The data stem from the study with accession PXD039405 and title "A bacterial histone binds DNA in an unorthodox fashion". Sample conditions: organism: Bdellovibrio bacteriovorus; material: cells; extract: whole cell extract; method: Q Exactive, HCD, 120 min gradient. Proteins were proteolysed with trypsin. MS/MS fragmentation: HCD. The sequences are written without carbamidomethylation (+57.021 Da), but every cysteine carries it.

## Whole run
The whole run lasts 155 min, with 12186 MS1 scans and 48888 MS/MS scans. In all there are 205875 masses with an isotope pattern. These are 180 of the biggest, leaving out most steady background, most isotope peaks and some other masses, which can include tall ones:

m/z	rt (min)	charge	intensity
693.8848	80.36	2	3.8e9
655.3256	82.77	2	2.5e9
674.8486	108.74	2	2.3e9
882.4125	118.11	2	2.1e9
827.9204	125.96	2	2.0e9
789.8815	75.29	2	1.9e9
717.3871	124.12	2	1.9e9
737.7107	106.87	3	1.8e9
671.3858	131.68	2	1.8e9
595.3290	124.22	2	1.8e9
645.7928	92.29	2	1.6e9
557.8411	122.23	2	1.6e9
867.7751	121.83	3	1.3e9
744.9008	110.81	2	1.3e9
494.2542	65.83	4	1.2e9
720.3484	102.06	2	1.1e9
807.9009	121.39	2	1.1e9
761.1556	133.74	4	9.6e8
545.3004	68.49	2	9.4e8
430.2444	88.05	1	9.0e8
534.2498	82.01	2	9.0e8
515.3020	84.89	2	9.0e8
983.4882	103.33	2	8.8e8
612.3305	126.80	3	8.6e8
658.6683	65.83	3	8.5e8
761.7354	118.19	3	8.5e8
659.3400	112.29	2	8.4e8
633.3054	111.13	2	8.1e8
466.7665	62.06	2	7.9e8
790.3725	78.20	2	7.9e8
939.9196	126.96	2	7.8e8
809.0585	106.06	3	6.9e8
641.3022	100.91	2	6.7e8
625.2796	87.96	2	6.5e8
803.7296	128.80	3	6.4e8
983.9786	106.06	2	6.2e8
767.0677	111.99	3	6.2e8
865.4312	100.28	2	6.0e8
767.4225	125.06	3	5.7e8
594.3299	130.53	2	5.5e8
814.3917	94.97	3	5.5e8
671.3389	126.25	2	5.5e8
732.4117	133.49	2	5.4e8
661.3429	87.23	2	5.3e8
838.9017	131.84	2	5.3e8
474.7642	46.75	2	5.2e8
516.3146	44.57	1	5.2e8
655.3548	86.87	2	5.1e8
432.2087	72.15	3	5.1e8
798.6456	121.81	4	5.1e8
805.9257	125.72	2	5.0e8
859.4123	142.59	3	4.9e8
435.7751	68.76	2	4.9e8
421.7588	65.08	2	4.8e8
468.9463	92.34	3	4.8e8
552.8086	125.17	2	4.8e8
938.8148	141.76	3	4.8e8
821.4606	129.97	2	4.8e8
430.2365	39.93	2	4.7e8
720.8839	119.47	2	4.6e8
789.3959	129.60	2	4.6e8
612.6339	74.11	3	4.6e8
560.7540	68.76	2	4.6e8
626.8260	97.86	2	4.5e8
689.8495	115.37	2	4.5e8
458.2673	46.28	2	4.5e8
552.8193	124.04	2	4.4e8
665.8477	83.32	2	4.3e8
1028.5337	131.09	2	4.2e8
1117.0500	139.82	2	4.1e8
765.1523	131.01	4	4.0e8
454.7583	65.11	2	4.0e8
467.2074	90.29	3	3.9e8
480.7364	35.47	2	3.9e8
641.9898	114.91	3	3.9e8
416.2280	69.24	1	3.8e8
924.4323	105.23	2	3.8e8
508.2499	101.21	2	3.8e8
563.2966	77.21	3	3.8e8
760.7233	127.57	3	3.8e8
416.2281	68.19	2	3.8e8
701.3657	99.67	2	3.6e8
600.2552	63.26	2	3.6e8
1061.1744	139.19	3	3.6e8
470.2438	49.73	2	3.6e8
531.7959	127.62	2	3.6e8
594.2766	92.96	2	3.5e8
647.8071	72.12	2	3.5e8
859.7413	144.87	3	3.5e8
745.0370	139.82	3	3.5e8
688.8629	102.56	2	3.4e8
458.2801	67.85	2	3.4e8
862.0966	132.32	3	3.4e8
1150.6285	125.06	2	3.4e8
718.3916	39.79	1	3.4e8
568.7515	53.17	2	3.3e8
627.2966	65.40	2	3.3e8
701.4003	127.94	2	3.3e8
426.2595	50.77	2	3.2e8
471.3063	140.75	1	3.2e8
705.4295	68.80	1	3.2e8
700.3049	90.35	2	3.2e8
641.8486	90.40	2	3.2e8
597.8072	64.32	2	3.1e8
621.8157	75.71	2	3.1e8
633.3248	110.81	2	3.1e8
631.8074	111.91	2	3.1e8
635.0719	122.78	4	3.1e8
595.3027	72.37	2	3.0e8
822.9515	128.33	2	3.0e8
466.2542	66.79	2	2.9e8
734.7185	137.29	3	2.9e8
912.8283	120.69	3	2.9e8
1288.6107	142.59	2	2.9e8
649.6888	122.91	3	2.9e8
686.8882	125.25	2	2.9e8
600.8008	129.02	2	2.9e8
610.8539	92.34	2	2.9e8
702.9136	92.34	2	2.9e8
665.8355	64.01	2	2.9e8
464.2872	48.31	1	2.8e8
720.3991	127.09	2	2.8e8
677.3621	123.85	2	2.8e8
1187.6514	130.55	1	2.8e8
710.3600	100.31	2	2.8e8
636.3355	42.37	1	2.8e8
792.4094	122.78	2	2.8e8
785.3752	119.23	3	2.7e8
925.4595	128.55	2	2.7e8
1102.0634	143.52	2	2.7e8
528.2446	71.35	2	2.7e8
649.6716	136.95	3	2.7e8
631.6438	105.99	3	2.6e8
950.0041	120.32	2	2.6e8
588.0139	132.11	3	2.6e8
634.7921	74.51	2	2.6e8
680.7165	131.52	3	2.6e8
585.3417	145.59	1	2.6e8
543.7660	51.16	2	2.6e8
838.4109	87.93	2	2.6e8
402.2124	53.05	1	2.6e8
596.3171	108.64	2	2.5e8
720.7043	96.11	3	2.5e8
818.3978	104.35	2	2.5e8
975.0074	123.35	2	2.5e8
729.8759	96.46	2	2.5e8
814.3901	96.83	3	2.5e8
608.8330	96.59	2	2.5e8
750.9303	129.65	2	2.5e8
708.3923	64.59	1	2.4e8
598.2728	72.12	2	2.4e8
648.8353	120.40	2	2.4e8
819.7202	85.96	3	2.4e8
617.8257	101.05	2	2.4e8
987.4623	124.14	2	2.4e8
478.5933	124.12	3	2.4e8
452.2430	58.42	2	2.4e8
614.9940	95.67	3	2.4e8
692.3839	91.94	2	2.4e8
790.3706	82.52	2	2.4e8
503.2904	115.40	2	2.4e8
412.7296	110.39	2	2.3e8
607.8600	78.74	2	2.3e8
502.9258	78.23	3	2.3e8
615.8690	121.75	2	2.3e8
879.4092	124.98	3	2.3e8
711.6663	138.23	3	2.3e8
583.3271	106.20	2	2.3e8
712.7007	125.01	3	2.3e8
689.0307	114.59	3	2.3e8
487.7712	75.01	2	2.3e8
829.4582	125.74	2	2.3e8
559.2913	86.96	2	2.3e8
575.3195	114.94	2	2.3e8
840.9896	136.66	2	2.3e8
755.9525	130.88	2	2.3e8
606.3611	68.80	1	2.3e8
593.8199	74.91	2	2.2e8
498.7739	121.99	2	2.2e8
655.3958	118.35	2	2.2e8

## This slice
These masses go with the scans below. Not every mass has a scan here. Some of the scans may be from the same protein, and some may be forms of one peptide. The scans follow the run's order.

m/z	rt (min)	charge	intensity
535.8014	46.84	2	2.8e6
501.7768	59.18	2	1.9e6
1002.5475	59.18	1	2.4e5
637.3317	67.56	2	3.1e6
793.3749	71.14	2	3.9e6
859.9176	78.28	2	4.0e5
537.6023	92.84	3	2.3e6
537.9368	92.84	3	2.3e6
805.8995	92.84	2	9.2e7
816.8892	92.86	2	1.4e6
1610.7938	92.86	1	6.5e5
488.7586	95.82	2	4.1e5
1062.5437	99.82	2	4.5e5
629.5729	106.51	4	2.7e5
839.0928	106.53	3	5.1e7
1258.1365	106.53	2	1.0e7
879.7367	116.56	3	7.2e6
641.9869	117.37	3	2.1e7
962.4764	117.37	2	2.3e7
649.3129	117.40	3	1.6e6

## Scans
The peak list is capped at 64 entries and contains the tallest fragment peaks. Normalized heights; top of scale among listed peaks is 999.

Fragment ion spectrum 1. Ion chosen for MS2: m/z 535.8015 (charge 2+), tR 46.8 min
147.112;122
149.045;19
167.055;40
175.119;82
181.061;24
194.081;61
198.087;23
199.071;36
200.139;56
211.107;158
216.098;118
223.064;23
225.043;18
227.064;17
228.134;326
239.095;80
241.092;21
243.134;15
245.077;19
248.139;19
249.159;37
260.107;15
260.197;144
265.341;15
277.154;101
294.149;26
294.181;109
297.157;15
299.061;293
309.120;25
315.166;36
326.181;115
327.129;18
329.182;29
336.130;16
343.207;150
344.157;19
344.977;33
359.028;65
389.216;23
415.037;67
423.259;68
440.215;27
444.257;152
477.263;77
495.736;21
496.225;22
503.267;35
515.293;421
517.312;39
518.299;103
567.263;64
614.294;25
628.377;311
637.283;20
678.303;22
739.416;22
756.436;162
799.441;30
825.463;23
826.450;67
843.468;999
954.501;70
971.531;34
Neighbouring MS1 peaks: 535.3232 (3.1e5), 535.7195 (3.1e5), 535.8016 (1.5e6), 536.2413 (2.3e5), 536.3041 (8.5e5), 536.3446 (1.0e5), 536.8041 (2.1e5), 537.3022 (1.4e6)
Sequence: VQSQLATPAR
ID confidence: 0.99
Source protein: Uncharacterized protein (Bd0944, Q6MPB4)
Peak labels:
175.12,y1+
198.09,int(QS-H2O)
200.14,a2+
211.11,b2-NH3+
216.10,int(QS)
228.13,b2+
297.16,b3-H2O+
315.17,b3+
326.18,y3-NH3+
329.18,int(SQL)
343.21,y3+
344.16,int(QSQ)
444.26,y4+
477.26,y9-H2O++
515.29,y5+
628.38,y6+
739.42,y7-NH3+
756.44,y7+
843.47,y8+
954.50,y9-NH3+
971.53,y9+

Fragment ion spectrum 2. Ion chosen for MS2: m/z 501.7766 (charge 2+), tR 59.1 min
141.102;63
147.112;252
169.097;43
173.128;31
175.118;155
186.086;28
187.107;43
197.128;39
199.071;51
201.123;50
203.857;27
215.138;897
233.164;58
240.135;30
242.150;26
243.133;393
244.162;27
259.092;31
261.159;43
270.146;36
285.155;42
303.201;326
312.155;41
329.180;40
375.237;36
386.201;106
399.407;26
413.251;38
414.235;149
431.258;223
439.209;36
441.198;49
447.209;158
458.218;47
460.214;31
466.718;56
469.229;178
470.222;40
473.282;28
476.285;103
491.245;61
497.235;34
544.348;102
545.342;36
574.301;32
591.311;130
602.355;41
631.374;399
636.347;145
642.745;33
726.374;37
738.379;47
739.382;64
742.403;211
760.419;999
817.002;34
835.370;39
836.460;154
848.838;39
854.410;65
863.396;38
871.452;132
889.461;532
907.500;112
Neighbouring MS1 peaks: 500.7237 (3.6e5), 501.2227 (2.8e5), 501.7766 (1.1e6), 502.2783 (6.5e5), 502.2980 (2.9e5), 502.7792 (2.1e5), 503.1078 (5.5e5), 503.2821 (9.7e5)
Sequence: LEESLQGVK
ID confidence: 0.99
Source protein: Uncharacterized protein (Bd1883, Q6MLX0)
Peak labels:
147.11,y1+
173.13,int(SL-CO)
186.09,int(QG)
201.12,int(SL)
215.14,a2+
242.15,int(LQ)
243.13,b2+
259.09,int(EE)
285.16,int(QGV)
303.20,y3+
329.18,int(SLQ)
386.20,int(SLQG)
413.25,y4-H2O+
414.24,y4-NH3+
431.26,y4+
441.20,b4-H2O+
544.35,y5+
631.37,y6+
742.40,y7-H2O+
760.42,y7+
871.45,y8-H2O+
889.46,y8+

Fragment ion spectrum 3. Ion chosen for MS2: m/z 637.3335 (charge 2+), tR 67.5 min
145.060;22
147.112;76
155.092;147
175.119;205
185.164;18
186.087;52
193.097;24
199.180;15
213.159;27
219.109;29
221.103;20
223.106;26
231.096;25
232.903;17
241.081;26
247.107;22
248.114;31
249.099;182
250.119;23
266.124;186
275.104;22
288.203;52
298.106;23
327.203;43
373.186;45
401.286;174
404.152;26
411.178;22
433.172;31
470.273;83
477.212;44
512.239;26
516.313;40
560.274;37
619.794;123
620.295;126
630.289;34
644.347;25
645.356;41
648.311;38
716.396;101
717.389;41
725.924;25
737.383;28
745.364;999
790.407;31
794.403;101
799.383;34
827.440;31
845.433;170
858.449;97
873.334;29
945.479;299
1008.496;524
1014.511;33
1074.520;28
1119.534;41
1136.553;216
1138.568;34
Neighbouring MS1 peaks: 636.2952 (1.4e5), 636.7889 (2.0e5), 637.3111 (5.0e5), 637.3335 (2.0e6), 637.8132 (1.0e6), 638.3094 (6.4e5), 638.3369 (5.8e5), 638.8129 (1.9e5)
Sequence: unknown
A peptide near this m/z would explain some peaks: HQYEAEDILR, 2+, precursor 637.31. Ions: y1+ 175.12, b2+ 266.12, y2+ 288.20, y3+ 401.29, y4+ 516.31, y5+ 645.36, y6+ 716.40, y7+ 845.43, b7+ 873.33, y8+ 1008.50, y9+ 1136.55

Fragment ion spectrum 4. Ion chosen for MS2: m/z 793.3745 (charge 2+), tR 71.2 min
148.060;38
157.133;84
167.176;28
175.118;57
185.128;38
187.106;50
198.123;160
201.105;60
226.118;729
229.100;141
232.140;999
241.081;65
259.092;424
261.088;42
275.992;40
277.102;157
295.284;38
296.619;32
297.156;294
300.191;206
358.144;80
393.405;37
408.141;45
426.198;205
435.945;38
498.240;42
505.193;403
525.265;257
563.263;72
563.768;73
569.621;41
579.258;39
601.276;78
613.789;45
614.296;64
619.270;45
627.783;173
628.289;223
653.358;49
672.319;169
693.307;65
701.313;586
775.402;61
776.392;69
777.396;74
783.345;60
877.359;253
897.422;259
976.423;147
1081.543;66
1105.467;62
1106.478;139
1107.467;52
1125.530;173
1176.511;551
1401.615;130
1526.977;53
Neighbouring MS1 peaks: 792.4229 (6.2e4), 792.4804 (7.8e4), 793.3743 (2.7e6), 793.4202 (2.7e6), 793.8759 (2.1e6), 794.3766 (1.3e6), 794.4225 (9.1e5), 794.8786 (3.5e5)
Sequence: LAPQAEVKDEPMEE
ID confidence: 0.99
Source protein: Uncharacterized protein (Bd0944, Q6MPB4)
Peak labels:
148.06,y1+
157.13,a2+
185.13,b2+
259.09,y2-H2O+
277.10,y2+
297.16,int(APQ)
358.14,int(EPM)
408.14,y3+
426.20,int(PQAE)
505.19,y4+
525.27,int(PQAEV)
653.36,int(PQAEVK)
701.31,y12++
877.36,y7+
976.42,y8+
1081.54,b10+
1105.47,y9+
1176.51,y10+
1401.62,y12+

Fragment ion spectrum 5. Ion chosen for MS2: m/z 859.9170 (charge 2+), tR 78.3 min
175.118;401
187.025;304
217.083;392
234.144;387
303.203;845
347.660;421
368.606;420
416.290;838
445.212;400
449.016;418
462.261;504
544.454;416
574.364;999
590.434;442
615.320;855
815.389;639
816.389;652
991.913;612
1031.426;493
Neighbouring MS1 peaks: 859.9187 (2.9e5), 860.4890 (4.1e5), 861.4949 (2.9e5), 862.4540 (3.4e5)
Sequence: unassigned

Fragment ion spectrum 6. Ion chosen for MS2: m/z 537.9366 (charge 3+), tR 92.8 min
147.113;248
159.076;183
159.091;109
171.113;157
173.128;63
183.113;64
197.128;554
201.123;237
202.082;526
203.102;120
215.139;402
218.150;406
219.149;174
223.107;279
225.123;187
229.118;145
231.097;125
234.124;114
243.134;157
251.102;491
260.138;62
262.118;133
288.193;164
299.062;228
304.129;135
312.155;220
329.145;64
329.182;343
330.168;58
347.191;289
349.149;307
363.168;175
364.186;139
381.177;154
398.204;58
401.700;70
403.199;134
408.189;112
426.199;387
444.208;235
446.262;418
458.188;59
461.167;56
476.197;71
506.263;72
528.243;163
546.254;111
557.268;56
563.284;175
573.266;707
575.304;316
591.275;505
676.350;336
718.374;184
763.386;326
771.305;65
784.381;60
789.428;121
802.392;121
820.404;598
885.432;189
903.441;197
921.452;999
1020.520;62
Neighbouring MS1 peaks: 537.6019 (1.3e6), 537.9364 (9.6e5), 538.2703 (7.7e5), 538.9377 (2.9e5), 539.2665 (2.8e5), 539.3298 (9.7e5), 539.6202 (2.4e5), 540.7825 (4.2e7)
Sequence: ELSNFVTGSTEVEAK via the M+1 peak
ID confidence: 0.99
Source protein: Chemotaxis protein (Bd0663, Q6MQ24)
Peak labels:
147.11,y1+
159.08,int(TG)
201.12,y2-NH3+
202.08,int(SN)
203.10,int(TE-CO)
215.14,a2+
218.15,y2+
225.12,b2-H2O+
229.12,int(EV)
231.10,int(TE)
234.12,int(NF-CO)
243.13,b2+
262.12,int(NF)
312.16,b3-H2O+
329.18,y3-H2O+
330.17,b3+
347.19,y3+
349.15,int(SNF)
401.70,y8-H2O++
426.20,b4-H2O+
444.21,b4+
446.26,y4+
563.28,a5+
573.27,b5-H2O+
575.30,y5+
591.28,b5+
676.35,y6+
763.39,y7+
802.39,y8-H2O+
820.40,y8+
903.44,y9-H2O+
921.45,y9+
1020.52,y10+

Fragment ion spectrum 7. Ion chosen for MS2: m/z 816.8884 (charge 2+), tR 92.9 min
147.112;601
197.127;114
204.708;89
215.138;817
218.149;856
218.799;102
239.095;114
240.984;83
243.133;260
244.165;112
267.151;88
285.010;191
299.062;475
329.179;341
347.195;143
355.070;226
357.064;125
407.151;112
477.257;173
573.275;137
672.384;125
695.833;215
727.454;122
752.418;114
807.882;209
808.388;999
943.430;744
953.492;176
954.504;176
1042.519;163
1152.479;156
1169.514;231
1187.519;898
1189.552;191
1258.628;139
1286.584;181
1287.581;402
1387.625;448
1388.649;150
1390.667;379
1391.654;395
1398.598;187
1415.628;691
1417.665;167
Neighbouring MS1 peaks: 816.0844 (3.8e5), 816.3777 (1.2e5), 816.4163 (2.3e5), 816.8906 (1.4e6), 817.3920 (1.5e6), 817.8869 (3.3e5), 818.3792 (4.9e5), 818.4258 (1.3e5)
Sequence: ELSNFVTGSTEVEAK plus a sodium ion in place of a proton (+21.982 Da), site not determined
ID confidence: 0.90
Source protein: Chemotaxis protein (Bd0663, Q6MQ24)
Peak labels:
147.11,y1+
215.14,a2+
218.15,y2+
243.13,b2+
329.18,y3-H2O+
347.20,y3+
573.28,b5-H2O+
695.83,y13++
807.88,prec-H2O++
808.39,prec-NH3++
943.43,y9+
1042.52,y10+
1169.51,b11-H2O+
1187.52,b11+
1189.55,y11+
1286.58,b12+
1387.63,a13+
1390.67,y13+
1398.60,b13-NH3+
1415.63,b13+

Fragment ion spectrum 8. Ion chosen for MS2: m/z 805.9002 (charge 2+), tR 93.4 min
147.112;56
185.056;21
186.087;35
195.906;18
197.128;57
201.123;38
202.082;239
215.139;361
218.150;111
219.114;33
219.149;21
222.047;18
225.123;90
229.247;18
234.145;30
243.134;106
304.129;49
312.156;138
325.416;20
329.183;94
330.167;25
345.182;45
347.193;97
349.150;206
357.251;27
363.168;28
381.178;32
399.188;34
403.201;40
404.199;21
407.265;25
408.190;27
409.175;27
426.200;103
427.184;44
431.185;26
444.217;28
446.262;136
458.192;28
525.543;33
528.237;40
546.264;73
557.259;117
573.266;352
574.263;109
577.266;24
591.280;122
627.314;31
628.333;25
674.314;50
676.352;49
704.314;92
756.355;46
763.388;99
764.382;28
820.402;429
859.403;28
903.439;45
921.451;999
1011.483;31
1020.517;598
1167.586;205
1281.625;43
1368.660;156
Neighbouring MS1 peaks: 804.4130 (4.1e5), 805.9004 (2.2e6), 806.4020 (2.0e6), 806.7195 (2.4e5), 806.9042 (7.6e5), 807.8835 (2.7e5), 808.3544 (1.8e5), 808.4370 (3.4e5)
Compared with scan 7, this peptide measures about 21.98 Da lighter. Shared peaks include that scan's b2+, y1+, y2+ and y3+. Shifted by that mass: scan 7's y9+ to 921.45, y11+ to 1167.59.
Sequence: ELSNFVTGSTEVEAK
ID confidence: 0.99
Source protein: Chemotaxis protein (Bd0663, Q6MQ24)
Peak labels:
147.11,y1+
201.12,y2-NH3+
202.08,int(SN)
215.14,a2+
218.15,y2+
225.12,b2-H2O+
243.13,b2+
312.16,b3-H2O+
329.18,y3-H2O+
330.17,b3+
347.19,y3+
349.15,int(SNF)
426.20,b4-H2O+
427.18,b4-NH3+
444.22,b4+
446.26,y4+
573.27,b5-H2O+
591.28,b5+
676.35,y6+
763.39,y7+
820.40,y8+
903.44,y9-H2O+
921.45,y9+
1020.52,y10+
1167.59,y11+
1281.63,y12+
1368.66,y13+

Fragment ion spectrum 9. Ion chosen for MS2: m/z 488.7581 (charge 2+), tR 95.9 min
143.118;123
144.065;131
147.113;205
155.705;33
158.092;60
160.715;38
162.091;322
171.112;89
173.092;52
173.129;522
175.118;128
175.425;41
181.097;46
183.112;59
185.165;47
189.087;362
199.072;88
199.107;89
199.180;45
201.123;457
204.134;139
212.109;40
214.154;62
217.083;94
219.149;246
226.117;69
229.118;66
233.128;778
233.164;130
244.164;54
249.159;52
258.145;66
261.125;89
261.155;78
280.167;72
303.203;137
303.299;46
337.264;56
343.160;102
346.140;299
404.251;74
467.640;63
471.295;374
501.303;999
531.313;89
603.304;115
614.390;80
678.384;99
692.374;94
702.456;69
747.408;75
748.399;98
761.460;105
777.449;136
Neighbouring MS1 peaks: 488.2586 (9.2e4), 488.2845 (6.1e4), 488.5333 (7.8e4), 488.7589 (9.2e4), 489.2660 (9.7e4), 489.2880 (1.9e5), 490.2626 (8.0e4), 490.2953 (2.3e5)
Sequence: no confident match
A peptide near this m/z would explain some peaks: DTFIPTVGK, 2+, precursor 489.27. Ions: y1+ 147.11, y2+ 204.13, b2+ 217.08, y3+ 303.20, y4+ 404.25, y5+ 501.30, y6+ 614.39, y7+ 761.46

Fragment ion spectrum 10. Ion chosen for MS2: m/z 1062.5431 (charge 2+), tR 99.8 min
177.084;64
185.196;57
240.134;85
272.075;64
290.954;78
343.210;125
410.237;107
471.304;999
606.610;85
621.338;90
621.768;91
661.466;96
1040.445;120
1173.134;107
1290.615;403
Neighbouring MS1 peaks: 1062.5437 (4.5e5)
Sequence: AAPAPAAAVIPFDTDEDPRAK via the M+1 peak
ID confidence: 0.60
Source protein: Chemotaxis protein (Bd0663, Q6MQ24), if the peptide is right
Peak labels:
240.13,b3+
410.24,int(PAAAV)
471.30,y4+
621.34,b8+
1290.62,y11+

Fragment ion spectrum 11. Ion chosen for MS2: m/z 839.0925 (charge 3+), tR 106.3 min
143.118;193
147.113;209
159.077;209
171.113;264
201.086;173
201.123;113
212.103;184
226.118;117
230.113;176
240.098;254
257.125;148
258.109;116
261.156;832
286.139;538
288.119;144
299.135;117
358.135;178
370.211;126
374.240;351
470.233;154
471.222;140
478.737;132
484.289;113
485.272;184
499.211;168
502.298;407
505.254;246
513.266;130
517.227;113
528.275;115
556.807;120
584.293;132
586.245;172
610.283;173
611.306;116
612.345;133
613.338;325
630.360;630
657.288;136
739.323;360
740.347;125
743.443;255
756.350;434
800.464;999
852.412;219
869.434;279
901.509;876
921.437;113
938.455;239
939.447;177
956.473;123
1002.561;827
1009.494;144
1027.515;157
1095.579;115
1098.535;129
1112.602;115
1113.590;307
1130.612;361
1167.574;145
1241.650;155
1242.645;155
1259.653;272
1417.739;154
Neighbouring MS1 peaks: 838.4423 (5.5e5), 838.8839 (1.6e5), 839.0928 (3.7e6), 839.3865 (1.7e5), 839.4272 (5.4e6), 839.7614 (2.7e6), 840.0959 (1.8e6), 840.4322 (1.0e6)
Sequence: VADLNNEISAASAEQTTGIQQINK
ID confidence: 0.99
Source protein: Chemotaxis protein (Bd0663, Q6MQ24)
Peak labels:
143.12,a2+
147.11,y1+
159.08,int(SA)
171.11,b2+
201.09,int(AE)
201.12,int(IS)
212.10,int(QT-H2O)
230.11,int(QT)
240.10,int(EQ-H2O)
257.13,int(QQ)
258.11,int(EQ)
261.16,y2+
286.14,b3+
288.12,int(SAE)
358.14,int(NNE)
370.21,int(IQQ)
374.24,y3+
471.22,int(LNNE)
484.29,y4-H2O+
485.27,y4-NH3+
502.30,y4+
513.27,b5+
556.81,y10-H2O++
610.28,b6-NH3+
613.34,y5-NH3+
630.36,y5+
739.32,b7-NH3+
743.44,y6+
756.35,b7+
800.46,y7+
852.41,b8-NH3+
869.43,b8+
901.51,y8+
938.46,b9-H2O+
939.45,b9-NH3+
956.47,b9+
1002.56,y9+
1009.49,b10-H2O+
1027.52,b10+
1098.54,b11+
1112.60,y10-H2O+
1113.59,y10-NH3+
1130.61,y10+
1167.57,b12-H2O+
1241.65,y11-H2O+
1242.65,y11-NH3+
1259.65,y11+
1417.74,y13+

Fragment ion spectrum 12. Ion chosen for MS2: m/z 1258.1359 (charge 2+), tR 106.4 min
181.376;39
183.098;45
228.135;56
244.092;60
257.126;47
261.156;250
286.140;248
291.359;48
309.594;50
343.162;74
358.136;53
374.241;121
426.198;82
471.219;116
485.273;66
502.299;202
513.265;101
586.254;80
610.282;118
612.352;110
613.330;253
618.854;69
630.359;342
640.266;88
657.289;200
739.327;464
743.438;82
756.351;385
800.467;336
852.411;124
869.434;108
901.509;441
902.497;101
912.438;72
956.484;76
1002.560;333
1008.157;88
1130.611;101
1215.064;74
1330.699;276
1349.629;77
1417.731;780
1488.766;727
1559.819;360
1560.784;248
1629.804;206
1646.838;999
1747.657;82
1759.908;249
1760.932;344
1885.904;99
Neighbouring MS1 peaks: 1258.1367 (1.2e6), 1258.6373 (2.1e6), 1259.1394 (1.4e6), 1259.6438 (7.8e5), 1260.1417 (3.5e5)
The same neutral mass as scan 11, at another charge and at about the same time. Recurring here: that scan's y4+, y5+, y6+, y7+, y8+, y9+, y10+ and y13+.
Sequence: VADLNNEISAASAEQTTGIQQINK
ID confidence: 0.99
Source protein: Chemotaxis protein (Bd0663, Q6MQ24)
Peak labels:
228.14,int(LN)
244.09,int(NE)
257.13,int(QQ)
261.16,y2+
286.14,b3+
343.16,int(DLN)
358.14,int(NNE)
374.24,y3+
471.22,int(LNNE)
485.27,y4-NH3+
502.30,y4+
513.27,b5+
610.28,b6-NH3+
613.33,y5-NH3+
630.36,y5+
739.33,b7-NH3+
743.44,y6+
756.35,b7+
800.47,y7+
852.41,b8-NH3+
869.43,b8+
901.51,y8+
1002.56,y9+
1130.61,y10+
1330.70,y12+
1417.73,y13+
1488.77,y14+
1559.82,y15+
1629.80,y16-NH3+
1646.84,y16+
1759.91,y17+
1885.90,b19+

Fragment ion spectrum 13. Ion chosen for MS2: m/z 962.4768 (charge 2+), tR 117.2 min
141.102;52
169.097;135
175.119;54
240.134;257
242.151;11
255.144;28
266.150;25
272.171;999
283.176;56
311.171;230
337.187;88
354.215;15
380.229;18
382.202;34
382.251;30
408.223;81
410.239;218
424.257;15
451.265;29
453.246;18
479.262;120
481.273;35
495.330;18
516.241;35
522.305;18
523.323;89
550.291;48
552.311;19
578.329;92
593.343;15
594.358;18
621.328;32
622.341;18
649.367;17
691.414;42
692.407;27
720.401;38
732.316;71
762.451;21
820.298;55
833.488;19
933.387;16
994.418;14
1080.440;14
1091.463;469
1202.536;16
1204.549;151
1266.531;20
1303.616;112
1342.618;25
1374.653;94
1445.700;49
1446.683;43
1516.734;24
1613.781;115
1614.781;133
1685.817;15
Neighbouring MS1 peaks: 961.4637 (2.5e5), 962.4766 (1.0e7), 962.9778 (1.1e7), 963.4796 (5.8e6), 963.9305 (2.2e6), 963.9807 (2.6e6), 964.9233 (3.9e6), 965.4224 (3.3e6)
Sequence: AAPAPAAAVIPFDTDEDPR
ID confidence: 0.98
Source protein: Chemotaxis protein (Bd0663, Q6MQ24)
Peak labels:
141.10,int(AP-CO)
169.10,int(AP)
175.12,y1+
240.13,b3+
242.15,int(AAV)
255.14,y2-NH3+
266.15,int(PAP)
272.17,y2+
283.18,a4+
311.17,b4+
337.19,int(APAP)
380.23,a5+
408.22,b5+
410.24,int(PAAAV)
451.27,a6+
479.26,b6+
516.24,y4+
523.32,int(PAAAVI)
692.41,a9+
720.40,b9+
732.32,y6+
833.49,b10+
994.42,y8+
1091.46,y9+
1204.55,y10+
1303.62,y11+
1374.65,y12+
1445.70,y13+
1516.73,y14+
1613.78,y15+
1614.78,y15+ 13C

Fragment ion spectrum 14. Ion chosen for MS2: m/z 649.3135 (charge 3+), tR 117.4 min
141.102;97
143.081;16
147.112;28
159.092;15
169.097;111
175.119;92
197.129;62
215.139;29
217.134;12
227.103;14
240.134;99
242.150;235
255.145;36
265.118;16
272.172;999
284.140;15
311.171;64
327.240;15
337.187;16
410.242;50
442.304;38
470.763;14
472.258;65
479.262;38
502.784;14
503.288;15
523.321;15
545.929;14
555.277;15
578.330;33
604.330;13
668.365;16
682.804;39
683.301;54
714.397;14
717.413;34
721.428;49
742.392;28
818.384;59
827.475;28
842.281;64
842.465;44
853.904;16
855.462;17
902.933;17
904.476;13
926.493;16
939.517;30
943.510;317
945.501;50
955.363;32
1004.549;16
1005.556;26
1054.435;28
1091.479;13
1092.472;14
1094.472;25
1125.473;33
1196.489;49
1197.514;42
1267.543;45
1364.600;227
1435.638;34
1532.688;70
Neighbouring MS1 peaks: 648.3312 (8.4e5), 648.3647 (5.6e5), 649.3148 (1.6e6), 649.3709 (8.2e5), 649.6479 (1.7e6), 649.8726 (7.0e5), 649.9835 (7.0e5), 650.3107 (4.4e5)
Sequence: no confident match

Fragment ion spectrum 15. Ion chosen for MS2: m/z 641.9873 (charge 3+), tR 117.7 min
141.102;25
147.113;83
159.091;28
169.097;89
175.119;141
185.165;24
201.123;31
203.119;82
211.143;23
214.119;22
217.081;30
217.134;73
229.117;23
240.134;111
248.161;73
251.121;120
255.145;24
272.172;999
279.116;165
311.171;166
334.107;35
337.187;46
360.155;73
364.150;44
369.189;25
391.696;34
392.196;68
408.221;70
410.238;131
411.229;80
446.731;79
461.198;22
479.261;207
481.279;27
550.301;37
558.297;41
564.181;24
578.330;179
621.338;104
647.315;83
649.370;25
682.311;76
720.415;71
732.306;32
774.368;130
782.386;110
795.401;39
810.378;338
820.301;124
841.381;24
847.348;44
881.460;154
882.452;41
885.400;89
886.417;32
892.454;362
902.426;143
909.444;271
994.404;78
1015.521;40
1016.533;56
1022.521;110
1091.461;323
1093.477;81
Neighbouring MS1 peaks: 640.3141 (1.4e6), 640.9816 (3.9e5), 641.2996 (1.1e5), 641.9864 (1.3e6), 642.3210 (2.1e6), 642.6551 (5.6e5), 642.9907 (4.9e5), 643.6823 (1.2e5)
The same neutral mass as scan 13, in a different charge state and at about the same time. The peaks in common include scan 13's b5+, b6+, b9+, y1+, y2+, y6+, y8+ and y9+.
Sequence: AAPAPAAAVIPFDTDEDPR
ID confidence: 0.99
Source protein: Chemotaxis protein (Bd0663, Q6MQ24)
Peak labels:
175.12,y1+
214.12,int(AAA)
240.13,b3+
255.15,y2-NH3+
272.17,y2+
311.17,b4+
337.19,int(APAP)
360.16,int(PFD)
364.15,int(FDT)
369.19,y3-H2O+
408.22,b5+
410.24,int(PAAAV)
479.26,b6+
550.30,b7+
621.34,b8+
720.42,b9+
732.31,y6+
847.35,y7+
994.40,y8+
1091.46,y9+
Probably mixed in: VDREFYVLQSEFYTK, 3+, precursor 641.99. Ions: y1+ 147.11, y2+ 248.16, b5+ 647.32, y6+ 774.37, b6+ 810.38, y7+ 902.43, b7+ 909.44

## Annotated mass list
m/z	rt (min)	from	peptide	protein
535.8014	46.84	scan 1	VQSQLATPAR	Uncharacterized protein (Q6MPB4)
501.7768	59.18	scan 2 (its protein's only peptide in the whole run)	LEESLQGVK	Uncharacterized protein (Q6MLX0) (rests on one peptide)
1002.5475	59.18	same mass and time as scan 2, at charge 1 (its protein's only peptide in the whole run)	LEESLQGVK	Uncharacterized protein (Q6MLX0) (rests on one peptide)
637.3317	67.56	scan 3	unknown	-
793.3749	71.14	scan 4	LAPQAEVKDEPMEE	Uncharacterized protein (Q6MPB4)
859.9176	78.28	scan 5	unknown	-
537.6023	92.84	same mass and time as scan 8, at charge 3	ELSNFVTGSTEVEAK	Chemotaxis protein (Q6MQ24)
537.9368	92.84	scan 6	ELSNFVTGSTEVEAK via the M+1 peak	Chemotaxis protein (Q6MQ24)
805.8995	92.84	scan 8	ELSNFVTGSTEVEAK	Chemotaxis protein (Q6MQ24)
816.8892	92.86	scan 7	ELSNFVTGSTEVEAK plus a sodium ion in place of a proton (+21.982 Da), site not determined	Chemotaxis protein (Q6MQ24)
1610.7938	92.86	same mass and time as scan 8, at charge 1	ELSNFVTGSTEVEAK	Chemotaxis protein (Q6MQ24)
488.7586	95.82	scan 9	unknown	-
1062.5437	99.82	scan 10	AAPAPAAAVIPFDTDEDPRAK via the M+1 peak (uncertain)	Chemotaxis protein (Q6MQ24), if the peptide is right
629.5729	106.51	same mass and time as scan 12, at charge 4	VADLNNEISAASAEQTTGIQQINK	Chemotaxis protein (Q6MQ24)
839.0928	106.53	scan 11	VADLNNEISAASAEQTTGIQQINK	Chemotaxis protein (Q6MQ24)
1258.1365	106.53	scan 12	VADLNNEISAASAEQTTGIQQINK	Chemotaxis protein (Q6MQ24)
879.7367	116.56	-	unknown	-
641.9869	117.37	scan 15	AAPAPAAAVIPFDTDEDPR	Chemotaxis protein (Q6MQ24)
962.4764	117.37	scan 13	AAPAPAAAVIPFDTDEDPR	Chemotaxis protein (Q6MQ24)
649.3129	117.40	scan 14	unknown	-

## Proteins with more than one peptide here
- Scans 1 and 4: 2 peptides of Uncharacterized protein (Bd0944, Q6MPB4). These scans cover residues 61-70 and 72-85 of its 85 residues.
- Scans 6, 7, 8, 11, 12, 13 and 15: 3 peptides of Chemotaxis protein (Bd0663, Q6MQ24). These scans cover residues 413-436, 475-489 and 522-540 of its 549 residues. Scan 10 may belong here too.